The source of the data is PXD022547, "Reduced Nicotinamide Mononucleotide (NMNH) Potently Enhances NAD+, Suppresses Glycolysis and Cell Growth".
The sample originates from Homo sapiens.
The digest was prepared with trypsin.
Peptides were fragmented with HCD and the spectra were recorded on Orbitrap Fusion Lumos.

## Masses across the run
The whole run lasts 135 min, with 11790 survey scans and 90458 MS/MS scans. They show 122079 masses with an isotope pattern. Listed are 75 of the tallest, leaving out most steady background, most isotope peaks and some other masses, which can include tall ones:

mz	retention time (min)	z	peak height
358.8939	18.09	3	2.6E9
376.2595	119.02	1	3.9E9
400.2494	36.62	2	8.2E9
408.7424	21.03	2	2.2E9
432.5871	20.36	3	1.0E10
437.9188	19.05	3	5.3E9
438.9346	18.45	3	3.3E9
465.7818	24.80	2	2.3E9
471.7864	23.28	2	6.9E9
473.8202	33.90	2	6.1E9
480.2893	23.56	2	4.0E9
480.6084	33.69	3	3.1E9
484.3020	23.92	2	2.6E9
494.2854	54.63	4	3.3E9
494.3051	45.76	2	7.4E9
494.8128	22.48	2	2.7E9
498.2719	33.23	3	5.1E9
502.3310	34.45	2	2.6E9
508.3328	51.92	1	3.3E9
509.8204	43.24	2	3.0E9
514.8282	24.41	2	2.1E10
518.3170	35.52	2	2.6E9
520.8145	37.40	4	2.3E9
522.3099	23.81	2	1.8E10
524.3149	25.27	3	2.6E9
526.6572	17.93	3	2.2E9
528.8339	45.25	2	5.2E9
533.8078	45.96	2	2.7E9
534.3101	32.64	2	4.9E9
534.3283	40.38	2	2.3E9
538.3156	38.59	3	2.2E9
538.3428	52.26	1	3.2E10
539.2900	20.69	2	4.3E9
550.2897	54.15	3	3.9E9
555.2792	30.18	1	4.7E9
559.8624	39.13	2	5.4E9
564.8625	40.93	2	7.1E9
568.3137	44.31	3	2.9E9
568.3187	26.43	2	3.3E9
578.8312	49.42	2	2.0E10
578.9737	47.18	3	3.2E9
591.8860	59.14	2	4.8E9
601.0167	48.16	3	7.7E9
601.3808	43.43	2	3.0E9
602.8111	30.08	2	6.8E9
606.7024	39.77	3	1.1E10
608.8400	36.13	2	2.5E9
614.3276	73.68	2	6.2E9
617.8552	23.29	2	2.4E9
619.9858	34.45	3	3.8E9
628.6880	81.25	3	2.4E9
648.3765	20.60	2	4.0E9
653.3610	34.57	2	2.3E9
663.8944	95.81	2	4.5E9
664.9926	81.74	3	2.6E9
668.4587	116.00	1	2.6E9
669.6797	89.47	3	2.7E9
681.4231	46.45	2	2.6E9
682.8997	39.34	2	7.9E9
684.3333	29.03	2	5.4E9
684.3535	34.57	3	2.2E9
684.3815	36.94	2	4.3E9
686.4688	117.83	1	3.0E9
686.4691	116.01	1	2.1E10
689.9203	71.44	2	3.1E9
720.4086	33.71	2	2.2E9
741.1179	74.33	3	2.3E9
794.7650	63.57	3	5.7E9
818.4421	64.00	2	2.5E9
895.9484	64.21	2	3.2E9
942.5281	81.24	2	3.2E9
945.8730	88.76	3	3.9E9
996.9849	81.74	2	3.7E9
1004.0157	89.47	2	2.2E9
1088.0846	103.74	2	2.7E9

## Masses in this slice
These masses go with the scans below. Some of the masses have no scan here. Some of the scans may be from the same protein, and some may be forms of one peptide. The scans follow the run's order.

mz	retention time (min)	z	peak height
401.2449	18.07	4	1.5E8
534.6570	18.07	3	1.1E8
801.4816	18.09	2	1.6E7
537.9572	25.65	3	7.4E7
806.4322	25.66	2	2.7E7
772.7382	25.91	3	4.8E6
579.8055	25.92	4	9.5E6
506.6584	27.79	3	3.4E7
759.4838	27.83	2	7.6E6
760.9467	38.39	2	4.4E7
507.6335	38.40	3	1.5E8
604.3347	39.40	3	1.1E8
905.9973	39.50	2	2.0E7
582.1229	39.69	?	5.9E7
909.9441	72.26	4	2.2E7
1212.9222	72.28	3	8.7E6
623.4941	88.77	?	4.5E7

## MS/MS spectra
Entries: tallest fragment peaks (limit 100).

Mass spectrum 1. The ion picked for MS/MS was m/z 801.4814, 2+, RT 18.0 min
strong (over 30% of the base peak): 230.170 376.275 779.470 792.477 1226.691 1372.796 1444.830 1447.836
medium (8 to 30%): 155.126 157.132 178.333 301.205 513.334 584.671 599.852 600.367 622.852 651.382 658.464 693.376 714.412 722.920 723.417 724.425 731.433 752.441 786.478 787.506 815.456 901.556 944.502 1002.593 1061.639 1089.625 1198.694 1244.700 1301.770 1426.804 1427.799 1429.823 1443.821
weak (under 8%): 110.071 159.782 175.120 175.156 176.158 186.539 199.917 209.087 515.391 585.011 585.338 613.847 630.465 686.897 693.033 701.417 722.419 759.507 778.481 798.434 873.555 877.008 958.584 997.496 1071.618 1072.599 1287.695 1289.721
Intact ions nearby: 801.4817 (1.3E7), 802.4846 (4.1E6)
Plausible peptides:
#1 [TMT6plex]-AK[TMT6plex]ENTSHK[TMT6plex]: 99%
Protein: Structural maintenance of chromosomes protein 1A (SMC1A, Q14683)
Fragment ions: imm(H) at 110.07, tag ion at 230.17, b1 at 301.21, y1 at 376.28, y2 at 513.33, y3 at 600.37, b7^2+ at 613.85, a2 at 630.47, y7^2+ at 651.38, b2 at 658.46, y4 at 701.42, a3 at 759.51, b3 at 787.51, parent-18^2+ at 792.48, y5-17 at 798.43, y5 at 815.46, a4 at 873.56, b4 at 901.56, y6 at 944.50, b5 at 1002.59, a6 at 1061.64, b6-18 at 1071.62, b6-17 at 1072.60, b6 at 1089.63, a7 at 1198.69, b7 at 1226.69, y7 at 1301.77

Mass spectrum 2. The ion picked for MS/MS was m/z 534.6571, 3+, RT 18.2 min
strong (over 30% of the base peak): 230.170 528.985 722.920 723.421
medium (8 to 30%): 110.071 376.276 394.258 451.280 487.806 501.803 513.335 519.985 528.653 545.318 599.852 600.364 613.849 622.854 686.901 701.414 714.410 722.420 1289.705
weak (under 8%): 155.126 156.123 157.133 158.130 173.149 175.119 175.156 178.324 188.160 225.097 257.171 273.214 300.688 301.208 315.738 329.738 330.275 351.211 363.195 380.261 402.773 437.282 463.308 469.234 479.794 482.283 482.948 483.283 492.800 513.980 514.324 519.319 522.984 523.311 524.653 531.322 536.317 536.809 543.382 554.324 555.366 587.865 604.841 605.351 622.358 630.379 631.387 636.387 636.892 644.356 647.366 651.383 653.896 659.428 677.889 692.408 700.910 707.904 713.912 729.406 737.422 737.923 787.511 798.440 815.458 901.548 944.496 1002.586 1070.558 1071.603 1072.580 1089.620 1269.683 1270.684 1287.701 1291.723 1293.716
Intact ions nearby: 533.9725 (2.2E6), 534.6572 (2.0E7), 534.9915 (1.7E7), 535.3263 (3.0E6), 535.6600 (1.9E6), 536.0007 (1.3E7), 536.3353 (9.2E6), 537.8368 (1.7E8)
The same neutral mass as scan 1, in a different charge state and at about the same time. Shared peaks include that scan's b7^2+, y1, y2, y3, y4, y5, y6 and y7^2+.
Plausible peptides:
#1 [TMT6plex]-AK[TMT6plex]ENTSHK[TMT6plex]: 99%
Protein: Structural maintenance of chromosomes protein 1A (SMC1A, Q14683)
Fragment ions: imm(H) at 110.07, tag ion at 230.17, y2^2+ at 257.17, a1 at 273.21, y3^2+ at 300.69, b1 at 301.21, b2^2+ at 329.74, y4^2+ at 351.21, y1 at 376.28, b3^2+ at 394.26, b4^2+ at 451.28, b5-18^2+ at 492.80, b5^2+ at 501.80, y2 at 513.34, parent-18^3+ at 528.65, parent-17^3+ at 528.99, b6-18^2+ at 536.32, b6-17^2+ at 536.81, b6^2+ at 545.32, y3 at 600.36, b7-18^2+ at 604.84, b7^2+ at 613.85, y7^2+ at 651.38, y4 at 701.41, b3 at 787.51, y5 at 815.46, b4 at 901.55, y6 at 944.50

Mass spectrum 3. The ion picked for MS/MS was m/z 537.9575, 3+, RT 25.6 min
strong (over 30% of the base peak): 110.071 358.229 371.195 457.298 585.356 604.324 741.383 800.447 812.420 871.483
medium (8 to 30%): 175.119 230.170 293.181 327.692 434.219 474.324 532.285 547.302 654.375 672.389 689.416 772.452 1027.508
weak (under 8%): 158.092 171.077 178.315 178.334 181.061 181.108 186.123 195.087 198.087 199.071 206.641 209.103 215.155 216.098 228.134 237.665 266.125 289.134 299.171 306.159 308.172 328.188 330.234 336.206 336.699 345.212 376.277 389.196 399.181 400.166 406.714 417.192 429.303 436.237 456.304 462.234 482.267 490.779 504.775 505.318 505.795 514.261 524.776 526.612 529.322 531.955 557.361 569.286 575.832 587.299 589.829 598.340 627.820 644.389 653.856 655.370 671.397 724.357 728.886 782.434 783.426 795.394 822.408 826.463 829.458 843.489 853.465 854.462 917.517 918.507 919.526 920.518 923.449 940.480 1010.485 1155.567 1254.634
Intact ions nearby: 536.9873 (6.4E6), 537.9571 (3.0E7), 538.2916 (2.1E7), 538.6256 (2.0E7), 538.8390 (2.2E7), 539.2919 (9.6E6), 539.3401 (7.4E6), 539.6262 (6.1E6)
Plausible peptides:
#1 [TMT6plex]-QVQSQAHGLQMR: 99%
Protein: Structural maintenance of chromosomes protein 1A (SMC1A, Q14683)
Fragment ions: imm(H) at 110.07, y1-17 at 158.09, y1 at 175.12, AH-28 internal at 181.11, HG internal at 195.09, QS-18 internal at 198.09, AH internal at 209.10, QS internal at 216.10, VQ internal at 228.13, tag ion at 230.17, AHG internal at 266.13, y2-17 at 289.13, GLQ internal at 299.17, y2 at 306.16, HGL internal at 308.17, a1 at 330.23, b1 at 358.23, y6^2+ at 371.20, y7^2+ at 406.71, y3-17 at 417.19, a2 at 429.30, y3 at 434.22, b2 at 457.30, y8-17^2+ at 462.23, b7^2+ at 504.78, y9^2+ at 514.26, b8-17^2+ at 524.78, parent-18^3+ at 531.96, parent-17^3+ at 532.29, y4 at 547.30, a3 at 557.36, y10-18^2+ at 569.29, b3 at 585.36, y5-17 at 587.30, b9^2+ at 589.83, y5 at 604.32, y11^2+ at 627.82, a4 at 644.39, b10^2+ at 653.86, b4-18 at 654.38, b4 at 672.39, y6-17 at 724.36, y6 at 741.38, a5 at 772.45, b5-18 at 782.43, b5-17 at 783.43, y7-17 at 795.39, b5 at 800.45, y7 at 812.42, a6 at 843.49, b6-18 at 853.47, b6-17 at 854.46, b6 at 871.48, y8-17 at 923.45, y8 at 940.48, y9-17 at 1010.49, y9 at 1027.51, y10 at 1155.57, y11 at 1254.63

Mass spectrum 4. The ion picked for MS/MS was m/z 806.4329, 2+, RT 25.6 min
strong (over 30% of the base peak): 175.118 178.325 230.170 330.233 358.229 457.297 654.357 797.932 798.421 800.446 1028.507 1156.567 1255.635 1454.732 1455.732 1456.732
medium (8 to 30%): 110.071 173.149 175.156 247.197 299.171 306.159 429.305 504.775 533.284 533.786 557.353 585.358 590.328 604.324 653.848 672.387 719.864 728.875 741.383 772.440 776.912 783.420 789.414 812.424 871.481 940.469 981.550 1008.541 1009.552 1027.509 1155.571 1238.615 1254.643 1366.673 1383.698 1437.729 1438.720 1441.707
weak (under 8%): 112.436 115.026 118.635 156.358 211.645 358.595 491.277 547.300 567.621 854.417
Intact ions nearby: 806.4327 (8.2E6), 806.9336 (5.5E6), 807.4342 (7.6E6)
Same neutral mass as scan 3, in a different charge state and at about the same time. Recurring here: that scan's y4, y5, y6, y7, y8, y9, y10 and y11.
Plausible peptides:
#1 [TMT6plex]-QVQSQAHGLQMR: 99%
Protein: Structural maintenance of chromosomes protein 1A (SMC1A, Q14683)
Fragment ions: imm(H) at 110.07, y1 at 175.12, tag ion at 230.17, GLQ internal at 299.17, y2 at 306.16, a1 at 330.23, b1 at 358.23, a2 at 429.31, b2 at 457.30, b7^2+ at 504.78, b8^2+ at 533.28, y4 at 547.30, a3 at 557.35, b3 at 585.36, y5 at 604.32, b4 at 672.39, y6 at 741.38, b5-17 at 783.42, b5 at 800.45, y7 at 812.42, b6 at 871.48, y8 at 940.47, b7 at 1008.54, b7 isotope at 1009.55, y9 at 1027.51, y10 at 1155.57, y11 at 1254.64, b11 at 1437.73, b11 isotope at 1438.72

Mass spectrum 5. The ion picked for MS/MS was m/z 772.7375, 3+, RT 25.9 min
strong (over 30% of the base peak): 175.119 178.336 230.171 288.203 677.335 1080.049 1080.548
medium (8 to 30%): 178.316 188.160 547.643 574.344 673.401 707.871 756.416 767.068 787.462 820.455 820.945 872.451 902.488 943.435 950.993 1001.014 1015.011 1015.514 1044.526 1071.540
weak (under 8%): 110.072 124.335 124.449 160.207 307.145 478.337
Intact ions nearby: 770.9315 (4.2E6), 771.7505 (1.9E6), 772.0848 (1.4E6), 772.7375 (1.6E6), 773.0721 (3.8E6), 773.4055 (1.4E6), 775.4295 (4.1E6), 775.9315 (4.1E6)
Plausible peptides:
#1 [TMT6plex]-KSEVNDK[TMT6plex]NHEMEEIR: 80%
#2 K[TMT6plex]SEVNDK[TMT6plex]NHEMEEIR: 10%
The site of the modification is ambiguous.
Protein: Structural maintenance of chromosomes protein 1A (SMC1A, Q14683)
Fragment ions (top candidate): imm(H) at 110.07, y1 at 175.12, tag ion at 230.17, y2 at 288.20, b3 at 574.34, b4 at 673.40, y5 at 677.34, y9^2+ at 707.87, parent-17^3+ at 767.07, b5 at 787.46, b10^2+ at 820.46, b6 at 902.49, y7 at 943.44, b13^2+ at 1015.01, b13^2+ isotope at 1015.51, b14^2+ at 1071.54

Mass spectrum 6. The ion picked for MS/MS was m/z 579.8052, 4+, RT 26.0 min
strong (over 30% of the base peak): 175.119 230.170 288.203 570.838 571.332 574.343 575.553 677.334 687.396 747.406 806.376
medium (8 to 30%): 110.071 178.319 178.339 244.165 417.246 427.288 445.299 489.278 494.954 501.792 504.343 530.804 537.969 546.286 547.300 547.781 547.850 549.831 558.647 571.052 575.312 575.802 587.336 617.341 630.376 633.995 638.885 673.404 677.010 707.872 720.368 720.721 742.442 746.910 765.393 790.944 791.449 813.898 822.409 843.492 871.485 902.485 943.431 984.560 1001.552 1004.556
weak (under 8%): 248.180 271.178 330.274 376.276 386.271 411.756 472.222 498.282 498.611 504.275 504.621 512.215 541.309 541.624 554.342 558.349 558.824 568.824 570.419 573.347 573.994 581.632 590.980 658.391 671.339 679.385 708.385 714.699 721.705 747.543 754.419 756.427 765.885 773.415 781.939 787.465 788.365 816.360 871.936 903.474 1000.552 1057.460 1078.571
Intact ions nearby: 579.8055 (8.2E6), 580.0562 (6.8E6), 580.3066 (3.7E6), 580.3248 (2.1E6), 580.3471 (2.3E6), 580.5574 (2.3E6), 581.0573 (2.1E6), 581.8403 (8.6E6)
Plausible peptides:
#1 K[TMT6plex]SEVNDK[TMT6plex]NHEMEEIR: 98%
Protein: Structural maintenance of chromosomes protein 1A (SMC1A, Q14683)
Fragment ions: imm(H) at 110.07, y1 at 175.12, tag ion at 230.17, y2-17 at 271.18, y2 at 288.20, a1 at 330.27, y3 at 417.25, b2-18 at 427.29, b2 at 445.30, y7^2+ at 472.22, y4 at 546.29, b10^3+ at 547.30, b3 at 574.34, parent-18^4+ at 575.31, parent-17^4+ at 575.55, parent-17^4+ isotope at 575.80, y12^3+ at 581.63, NDK[TMT6plex] internal at 587.34, b11^3+ at 590.98, b7^2+ at 630.38, b12^3+ at 634.00, b4 at 673.40, b13^3+ at 677.01, y5 at 677.33, b8^2+ at 687.40, y9^2+ at 707.87, b14^3+ at 714.70, b9-18^2+ at 746.91, b9-17^2+ at 747.41, y10^2+ at 765.39, b5 at 787.47, y6-18 at 788.37, y6 at 806.38, y11-17^2+ at 813.90, y11^2+ at 822.41, y12^2+ at 871.94, b6 at 902.49, y7 at 943.43, y8 at 1057.46

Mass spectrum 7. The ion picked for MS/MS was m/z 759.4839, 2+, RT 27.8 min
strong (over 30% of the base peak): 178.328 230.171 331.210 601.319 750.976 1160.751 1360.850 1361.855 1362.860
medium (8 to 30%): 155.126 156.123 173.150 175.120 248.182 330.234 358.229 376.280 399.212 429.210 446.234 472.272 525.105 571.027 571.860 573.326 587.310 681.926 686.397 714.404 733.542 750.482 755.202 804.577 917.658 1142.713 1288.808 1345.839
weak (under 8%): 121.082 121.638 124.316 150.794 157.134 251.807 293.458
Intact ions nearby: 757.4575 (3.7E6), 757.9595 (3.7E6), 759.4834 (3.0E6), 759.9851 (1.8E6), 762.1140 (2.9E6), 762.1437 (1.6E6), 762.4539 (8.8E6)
Plausible peptides:
#1 [TMT6plex]-QNEIAK[TMT6plex]K[TMT6plex]: 99%
Protein: Structural maintenance of chromosomes protein 1A (SMC1A, Q14683)
Fragment ions: tag ion at 230.17, a1 at 330.23, b1 at 358.23, y1 at 376.28, b2 at 472.27, b6^2+ at 571.86, a3 at 573.33, b3 at 601.32, b4 at 714.40, y2 at 733.54, parent-18^2+ at 750.48, parent-17^2+ at 750.98, y3 at 804.58, y4 at 917.66, b6 at 1142.71, y6 at 1160.75

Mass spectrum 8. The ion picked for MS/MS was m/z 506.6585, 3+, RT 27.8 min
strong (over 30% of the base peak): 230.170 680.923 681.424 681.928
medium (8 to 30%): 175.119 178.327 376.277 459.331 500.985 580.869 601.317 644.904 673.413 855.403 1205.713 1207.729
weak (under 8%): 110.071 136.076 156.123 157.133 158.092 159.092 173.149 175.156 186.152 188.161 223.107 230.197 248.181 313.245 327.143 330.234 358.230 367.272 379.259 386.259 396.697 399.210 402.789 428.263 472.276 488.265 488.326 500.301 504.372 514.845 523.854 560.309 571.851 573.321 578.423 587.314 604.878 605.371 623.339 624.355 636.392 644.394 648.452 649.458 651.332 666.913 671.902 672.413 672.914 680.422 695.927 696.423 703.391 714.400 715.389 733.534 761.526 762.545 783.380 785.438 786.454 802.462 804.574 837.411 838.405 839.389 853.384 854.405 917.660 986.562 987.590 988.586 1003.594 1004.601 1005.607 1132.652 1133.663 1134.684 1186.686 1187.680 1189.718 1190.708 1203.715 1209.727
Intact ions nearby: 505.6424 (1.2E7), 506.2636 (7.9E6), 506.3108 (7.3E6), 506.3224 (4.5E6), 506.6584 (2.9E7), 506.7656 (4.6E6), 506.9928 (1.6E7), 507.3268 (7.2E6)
Same neutral mass as scan 7, at another charge and at about the same time. The peaks in common include scan 7's b2, b3, b4, b6^2+, y1, y2, y3 and y4.
Plausible peptides:
#1 [TMT6plex]-QNEIAK[TMT6plex]K[TMT6plex]: 99%
Protein: Structural maintenance of chromosomes protein 1A (SMC1A, Q14683)
Fragment ions: tag ion at 230.17, a1 at 330.23, b1 at 358.23, y2^2+ at 367.27, y1 at 376.28, y3^2+ at 402.79, y4^2+ at 459.33, b2 at 472.28, parent-17^3+ at 500.99, y5-18^2+ at 514.85, y5^2+ at 523.85, b6^2+ at 571.85, a3 at 573.32, y6^2+ at 580.87, b3 at 601.32, b4 at 714.40, y2 at 733.53, b5 at 785.44, y3 at 804.57, y4 at 917.66

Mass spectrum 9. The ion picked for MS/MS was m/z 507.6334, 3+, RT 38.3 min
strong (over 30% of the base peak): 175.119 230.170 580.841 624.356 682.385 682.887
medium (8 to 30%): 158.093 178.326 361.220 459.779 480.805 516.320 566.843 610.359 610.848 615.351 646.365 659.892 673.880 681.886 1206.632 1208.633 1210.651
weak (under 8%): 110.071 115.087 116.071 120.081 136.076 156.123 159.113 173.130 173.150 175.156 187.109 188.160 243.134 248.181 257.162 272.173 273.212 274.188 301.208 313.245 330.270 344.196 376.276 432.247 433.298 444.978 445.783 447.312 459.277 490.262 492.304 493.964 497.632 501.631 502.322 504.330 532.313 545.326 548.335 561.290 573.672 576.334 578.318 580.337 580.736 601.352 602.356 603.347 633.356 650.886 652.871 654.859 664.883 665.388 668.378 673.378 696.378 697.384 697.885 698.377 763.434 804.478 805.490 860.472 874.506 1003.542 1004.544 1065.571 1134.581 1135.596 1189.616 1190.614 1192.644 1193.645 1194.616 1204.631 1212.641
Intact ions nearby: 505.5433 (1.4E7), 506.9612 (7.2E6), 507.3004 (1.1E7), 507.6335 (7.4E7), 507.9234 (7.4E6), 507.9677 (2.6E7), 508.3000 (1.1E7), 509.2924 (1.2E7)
Plausible peptides:
#1 [TMT6plex]-AMEK[TMT6plex]LESVR: 99%
Protein: Structural maintenance of chromosomes protein 1A (SMC1A, Q14683)
Fragment ions: y1-17 at 158.09, y1 at 175.12, tag ion at 230.17, y2-17 at 257.16, a1 at 273.21, y2 at 274.19, b1 at 301.21, y3-17 at 344.20, y3 at 361.22, b2 at 432.25, b4^2+ at 459.78, y6^2+ at 480.81, y4 at 490.26, parent-18^3+ at 501.63, b5^2+ at 516.32, y7^2+ at 545.33, b3 at 561.29, b6^2+ at 580.84, y5 at 603.35, y8^2+ at 610.85, b7-18^2+ at 615.35, b7^2+ at 624.36, b8-18^2+ at 664.88, b8-18^2+ isotope at 665.39

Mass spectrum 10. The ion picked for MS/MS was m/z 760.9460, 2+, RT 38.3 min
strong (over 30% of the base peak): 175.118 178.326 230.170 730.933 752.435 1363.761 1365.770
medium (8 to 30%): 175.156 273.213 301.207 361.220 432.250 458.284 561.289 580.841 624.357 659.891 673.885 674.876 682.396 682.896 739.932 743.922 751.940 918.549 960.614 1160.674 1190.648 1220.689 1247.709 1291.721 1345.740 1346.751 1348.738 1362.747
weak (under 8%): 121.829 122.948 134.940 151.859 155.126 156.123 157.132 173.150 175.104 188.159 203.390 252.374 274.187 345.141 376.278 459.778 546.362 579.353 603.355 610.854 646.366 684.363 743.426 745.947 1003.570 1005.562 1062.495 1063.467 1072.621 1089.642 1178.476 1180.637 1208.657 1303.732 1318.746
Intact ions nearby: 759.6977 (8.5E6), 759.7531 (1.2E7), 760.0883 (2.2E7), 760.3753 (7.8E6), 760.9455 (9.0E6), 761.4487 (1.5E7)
Same neutral mass as scan 9, in a different charge state and at about the same time. Shared peaks include scan 9's b3, b4^2+, b6^2+, b7^2+, y1, y2, y3 and y8^2+.
Plausible peptides:
#1 [TMT6plex]-AMEK[TMT6plex]LESVR: 99%
Protein: Structural maintenance of chromosomes protein 1A (SMC1A, Q14683)
Fragment ions: y1 at 175.12, tag ion at 230.17, a1 at 273.21, y2 at 274.19, b1 at 301.21, y3 at 361.22, b2 at 432.25, b4^2+ at 459.78, b3 at 561.29, b6^2+ at 580.84, y8^2+ at 610.85, b7^2+ at 624.36, b8^2+ at 673.89, parent-18^2+ at 751.94, parent-17^2+ at 752.44, b4 at 918.55, y6 at 960.61, y7-17 at 1072.62, y7 at 1089.64, b6 at 1160.67, y8 at 1220.69, b7 at 1247.71

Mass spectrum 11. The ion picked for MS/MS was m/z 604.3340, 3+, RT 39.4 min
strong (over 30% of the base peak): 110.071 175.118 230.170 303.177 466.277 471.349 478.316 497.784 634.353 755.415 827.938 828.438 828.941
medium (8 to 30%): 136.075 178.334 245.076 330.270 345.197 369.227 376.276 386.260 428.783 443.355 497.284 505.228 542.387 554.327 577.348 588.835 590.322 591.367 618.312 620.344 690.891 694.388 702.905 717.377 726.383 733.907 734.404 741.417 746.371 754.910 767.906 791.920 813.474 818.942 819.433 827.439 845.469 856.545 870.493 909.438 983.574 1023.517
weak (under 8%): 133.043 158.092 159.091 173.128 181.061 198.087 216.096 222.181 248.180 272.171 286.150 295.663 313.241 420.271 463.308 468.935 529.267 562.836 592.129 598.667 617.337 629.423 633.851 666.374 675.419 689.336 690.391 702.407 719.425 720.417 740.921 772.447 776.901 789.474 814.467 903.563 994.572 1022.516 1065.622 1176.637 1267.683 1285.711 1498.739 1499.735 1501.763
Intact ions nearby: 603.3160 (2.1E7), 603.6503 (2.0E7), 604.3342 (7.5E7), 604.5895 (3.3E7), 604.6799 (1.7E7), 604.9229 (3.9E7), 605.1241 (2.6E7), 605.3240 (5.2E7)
Plausible peptides:
#1 [TMT6plex]-DC[Carbamidomethyl]IQYIK[TMT6plex]EQR: 99%
Protein: Structural maintenance of chromosomes protein 1A (SMC1A, Q14683)
Fragment ions: imm(C(cam)) at 133.04, imm(Y) at 136.08, y1-17 at 158.09, y1 at 175.12, tag ion at 230.17, y2-17 at 286.15, y2 at 303.18, b1 at 345.20, b2 at 505.23, y7-17^2+ at 588.84, a3 at 590.32, b3 at 618.31, b7^2+ at 690.39, y9^2+ at 733.91, y9^2+ isotope at 734.40, b4 at 746.37, b8^2+ at 754.91, y4-17 at 772.45, y4 at 789.47, b9^2+ at 818.94, b5 at 909.44, b6 at 1022.52, y6 at 1065.62

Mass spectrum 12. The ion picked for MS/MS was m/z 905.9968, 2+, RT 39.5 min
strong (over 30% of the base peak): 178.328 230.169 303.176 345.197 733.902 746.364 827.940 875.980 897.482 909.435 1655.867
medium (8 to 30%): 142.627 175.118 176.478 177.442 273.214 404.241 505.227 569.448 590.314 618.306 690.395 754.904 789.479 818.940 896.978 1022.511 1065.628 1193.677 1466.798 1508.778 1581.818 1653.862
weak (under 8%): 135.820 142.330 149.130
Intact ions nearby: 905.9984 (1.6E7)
Same neutral mass as scan 11, in a different charge state and at about the same time. Recurring here: that scan's b7^2+, b8^2+, b9^2+, y1, y2, y4, y6 and y9^2+.
Plausible peptides:
#1 [TMT6plex]-DC[Carbamidomethyl]IQYIK[TMT6plex]EQR: 99%
Protein: Structural maintenance of chromosomes protein 1A (SMC1A, Q14683)
Fragment ions: y1 at 175.12, tag ion at 230.17, y2 at 303.18, b1 at 345.20, b2 at 505.23, a3 at 590.31, b3 at 618.31, b7^2+ at 690.40, y9^2+ at 733.90, b4 at 746.36, b8^2+ at 754.90, y4 at 789.48, b9^2+ at 818.94, parent-18^2+ at 896.98, parent-17^2+ at 897.48, b5 at 909.44, b6 at 1022.51, y6 at 1065.63, y7 at 1193.68, y9 at 1466.80

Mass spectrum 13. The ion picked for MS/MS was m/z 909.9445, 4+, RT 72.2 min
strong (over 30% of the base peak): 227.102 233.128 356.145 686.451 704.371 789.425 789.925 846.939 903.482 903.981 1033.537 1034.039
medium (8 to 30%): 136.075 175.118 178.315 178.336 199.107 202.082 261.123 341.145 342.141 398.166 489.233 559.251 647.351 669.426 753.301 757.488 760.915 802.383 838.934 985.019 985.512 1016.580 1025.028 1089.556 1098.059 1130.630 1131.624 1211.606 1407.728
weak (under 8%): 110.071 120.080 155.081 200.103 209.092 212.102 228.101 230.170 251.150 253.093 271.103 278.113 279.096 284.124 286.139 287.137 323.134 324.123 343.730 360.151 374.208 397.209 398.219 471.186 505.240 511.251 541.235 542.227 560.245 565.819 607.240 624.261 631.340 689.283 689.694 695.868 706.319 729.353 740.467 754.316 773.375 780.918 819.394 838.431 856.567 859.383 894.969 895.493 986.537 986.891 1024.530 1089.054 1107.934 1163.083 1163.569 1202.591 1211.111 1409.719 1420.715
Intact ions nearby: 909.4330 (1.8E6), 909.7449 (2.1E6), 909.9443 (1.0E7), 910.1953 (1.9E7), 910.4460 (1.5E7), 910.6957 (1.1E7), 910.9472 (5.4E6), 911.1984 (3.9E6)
Plausible peptides:
#1 NSSAQAFLGPENPEEPYLDGINYNC[Carbamidomethyl]VAPGK[TMT6plex]R: 99%
Protein: Structural maintenance of chromosomes protein 1A (SMC1A, Q14683)
Fragment ions: imm(F) at 120.08, imm(Y) at 136.08, GP internal at 155.08, y1 at 175.12, PE-28 internal at 199.11, AQ internal at 200.10, b2 at 202.08, PE-18 internal at 209.09, NP internal at 212.10, PE internal at 227.10, tag ion at 230.17, a3 at 261.12, b3-18 at 271.10, NY internal at 278.11, GPE internal at 284.12, LDG internal at 286.14, SAQ internal at 287.14, PEN-18 internal at 323.13, PEN internal at 341.15, b4-18 at 342.14, y4^2+ at 343.73, PEE internal at 356.15, b4 at 360.15, PYL internal at 374.21, LGPE internal at 397.21, GPEN internal at 398.17, b5-17 at 471.19, PYLD internal at 489.23, INYN internal at 505.24, b6-18 at 541.24, b6-17 at 542.23, b6 at 559.25, y8^2+ at 565.82, y9^2+ at 647.35, y4-17 at 669.43, y4 at 686.45, b7-17 at 689.28, y10-17^2+ at 695.87, y10^2+ at 704.37, b7 at 706.32, y5-17 at 740.47, y5 at 757.49, y11^2+ at 760.92, y12-17^2+ at 780.92, y12^2+ at 789.43, y12^2+ isotope at 789.93, b8-17 at 802.38, b8 at 819.39, y13-17^2+ at 838.43, y13-17^2+ isotope at 838.93, y13^2+ at 846.94, y6 at 856.57, y14-17^2+ at 894.97, y14^2+ at 903.48, y14^2+ isotope at 903.98, y15^2+ at 985.02, y15^2+ isotope at 985.51, y7 at 1016.58, y16-18^2+ at 1024.53, y16-17^2+ at 1025.03, y16^2+ at 1033.54, y16^2+ isotope at 1034.04, y17-18^2+ at 1089.05, y17-17^2+ at 1089.56, y17^2+ at 1098.06, y8 at 1130.63, y19-17^2+ at 1202.59, y19^2+ at 1211.11, y19^2+ isotope at 1211.61, y10 at 1407.73

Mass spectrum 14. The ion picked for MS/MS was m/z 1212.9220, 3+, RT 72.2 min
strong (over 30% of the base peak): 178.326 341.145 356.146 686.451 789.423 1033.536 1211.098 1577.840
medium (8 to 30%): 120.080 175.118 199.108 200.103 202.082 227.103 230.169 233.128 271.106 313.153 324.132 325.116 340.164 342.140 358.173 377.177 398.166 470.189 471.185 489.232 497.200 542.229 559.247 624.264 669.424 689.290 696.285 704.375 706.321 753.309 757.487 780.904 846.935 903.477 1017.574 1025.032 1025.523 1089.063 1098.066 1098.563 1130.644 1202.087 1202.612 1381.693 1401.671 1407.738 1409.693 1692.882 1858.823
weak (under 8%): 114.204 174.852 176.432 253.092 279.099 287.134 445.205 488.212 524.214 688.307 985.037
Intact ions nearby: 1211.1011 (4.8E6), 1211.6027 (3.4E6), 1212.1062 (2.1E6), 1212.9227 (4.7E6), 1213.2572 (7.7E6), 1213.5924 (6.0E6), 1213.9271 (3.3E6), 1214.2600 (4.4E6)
The same neutral mass as scan 13, in a different charge state and at about the same time. Shared peaks include scan 13's y10, y10^2+, y12^2+, y13^2+, y14^2+, y16^2+, y17^2+ and y19^2+.
Plausible peptides:
#1 NSSAQAFLGPENPEEPYLDGINYNC[Carbamidomethyl]VAPGK[TMT6plex]R: 99%
Protein: Structural maintenance of chromosomes protein 1A (SMC1A, Q14683)
Fragment ions: imm(F) at 120.08, y1 at 175.12, PE-28 internal at 199.11, AQ internal at 200.10, b2 at 202.08, PE internal at 227.10, tag ion at 230.17, b3-18 at 271.11, SAQ internal at 287.13, PEN internal at 341.15, b4-18 at 342.14, PEE internal at 356.15, SAQA internal at 358.17, GPEN internal at 398.17, ENPE internal at 470.19, b5-17 at 471.19, b5 at 488.21, PYLD internal at 489.23, b6-17 at 542.23, b6 at 559.25, y4-17 at 669.42, y4 at 686.45, b7-18 at 688.31, b7-17 at 689.29, PENPEE internal at 696.29, y10^2+ at 704.38, b7 at 706.32, y5 at 757.49, y12-17^2+ at 780.90, y12^2+ at 789.42, y13^2+ at 846.94, y14^2+ at 903.48, y16-17^2+ at 1025.03, y16^2+ at 1033.54, y17-18^2+ at 1089.06, y17^2+ at 1098.07, y17^2+ isotope at 1098.56, y8 at 1130.64, y19-18^2+ at 1202.09, y19-17^2+ at 1202.61, y19^2+ at 1211.10, y10 at 1407.74, y23^2+ at 1409.69, y12 at 1577.84, y13 at 1692.88

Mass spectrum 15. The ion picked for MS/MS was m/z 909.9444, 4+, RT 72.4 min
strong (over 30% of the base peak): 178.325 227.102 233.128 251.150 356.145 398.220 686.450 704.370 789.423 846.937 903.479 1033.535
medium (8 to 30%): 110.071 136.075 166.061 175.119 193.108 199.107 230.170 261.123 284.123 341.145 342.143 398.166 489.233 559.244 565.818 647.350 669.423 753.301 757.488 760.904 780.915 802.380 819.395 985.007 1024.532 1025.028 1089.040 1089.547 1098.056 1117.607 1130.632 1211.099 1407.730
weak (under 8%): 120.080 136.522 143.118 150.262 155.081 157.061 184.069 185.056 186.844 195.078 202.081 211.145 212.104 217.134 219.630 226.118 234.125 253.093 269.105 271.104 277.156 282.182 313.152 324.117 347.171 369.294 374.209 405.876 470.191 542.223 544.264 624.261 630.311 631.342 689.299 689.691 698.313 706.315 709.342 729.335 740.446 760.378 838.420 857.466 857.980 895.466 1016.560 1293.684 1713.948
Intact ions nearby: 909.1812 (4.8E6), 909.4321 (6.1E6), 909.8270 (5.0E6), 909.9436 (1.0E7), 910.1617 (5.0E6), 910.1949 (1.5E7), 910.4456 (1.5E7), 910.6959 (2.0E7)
Same precursor as scan 13 and at about the same time. Shared peaks include that scan's y11^2+, y12^2+, y13^2+, y14^2+, y15^2+, y16^2+, y17^2+ and y19^2+.
Plausible peptides:
#1 NSSAQAFLGPENPEEPYLDGINYNC[Carbamidomethyl]VAPGK[TMT6plex]R: 99%
Protein: Structural maintenance of chromosomes protein 1A (SMC1A, Q14683)
Fragment ions: imm(F) at 120.08, imm(Y) at 136.08, GP internal at 155.08, y1 at 175.12, b2-18 at 184.07, b2-17 at 185.06, PE-28 internal at 199.11, b2 at 202.08, NP internal at 212.10, APG internal at 226.12, PE internal at 227.10, tag ion at 230.17, PY-28 internal at 233.13, PY internal at 261.12, b3-18 at 271.10, YL internal at 277.16, GPE internal at 284.12, PEN internal at 341.15, b4-18 at 342.14, QAF internal at 347.17, PEE internal at 356.15, PYL internal at 374.21, GPEN internal at 398.17, PYLD internal at 489.23, b6-17 at 542.22, b6 at 559.24, y8^2+ at 565.82, y9^2+ at 647.35, y4-17 at 669.42, y4 at 686.45, y10^2+ at 704.37, b7 at 706.32, y5 at 757.49, y11^2+ at 760.90, y12-17^2+ at 780.92, y12^2+ at 789.42, b8-17 at 802.38, b8 at 819.40, y13-17^2+ at 838.42, y13^2+ at 846.94, y14^2+ at 903.48, y15^2+ at 985.01, y16-18^2+ at 1024.53, y16-17^2+ at 1025.03, y16^2+ at 1033.54, y17-18^2+ at 1089.04, y17-17^2+ at 1089.55, y17^2+ at 1098.06, y8 at 1130.63, y19^2+ at 1211.10, y9 at 1293.68, y10 at 1407.73

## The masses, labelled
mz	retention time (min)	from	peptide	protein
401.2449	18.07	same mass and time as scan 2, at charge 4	[TMT6plex]-AK[TMT6plex]ENTSHK[TMT6plex]	SMC1A
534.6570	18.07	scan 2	[TMT6plex]-AK[TMT6plex]ENTSHK[TMT6plex]	SMC1A
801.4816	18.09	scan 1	[TMT6plex]-AK[TMT6plex]ENTSHK[TMT6plex]	SMC1A
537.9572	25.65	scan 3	[TMT6plex]-QVQSQAHGLQMR	SMC1A
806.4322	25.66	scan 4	[TMT6plex]-QVQSQAHGLQMR	SMC1A
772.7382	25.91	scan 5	[TMT6plex]-KSEVNDK[TMT6plex]NHEMEEIR (site uncertain)	SMC1A
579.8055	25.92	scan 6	K[TMT6plex]SEVNDK[TMT6plex]NHEMEEIR	SMC1A
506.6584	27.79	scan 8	[TMT6plex]-QNEIAK[TMT6plex]K[TMT6plex]	SMC1A
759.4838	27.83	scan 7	[TMT6plex]-QNEIAK[TMT6plex]K[TMT6plex]	SMC1A
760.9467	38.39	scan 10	[TMT6plex]-AMEK[TMT6plex]LESVR	SMC1A
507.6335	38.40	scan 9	[TMT6plex]-AMEK[TMT6plex]LESVR	SMC1A
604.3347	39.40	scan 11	[TMT6plex]-DC[Carbamidomethyl]IQYIK[TMT6plex]EQR	SMC1A
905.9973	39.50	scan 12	[TMT6plex]-DC[Carbamidomethyl]IQYIK[TMT6plex]EQR	SMC1A
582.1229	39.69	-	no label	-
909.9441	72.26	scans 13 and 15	NSSAQAFLGPENPEEPYLDGINYNC[Carbamidomethyl]VAPGK[TMT6plex]R	SMC1A
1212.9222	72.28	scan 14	NSSAQAFLGPENPEEPYLDGINYNC[Carbamidomethyl]VAPGK[TMT6plex]R	SMC1A
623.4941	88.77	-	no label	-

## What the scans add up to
- Scans 1, 2, 3, 4, 5, 6, 7, 8, 9, 10, 11, 12, 13, 14 and 15: 7 peptides of Structural maintenance of chromosomes protein 1A (SMC1A, Q14683). These scans cover residues 301-308, 555-564, 700-711, 800-806, 881-895, 1027-1035 and 1091-1121 of its 1233 residues.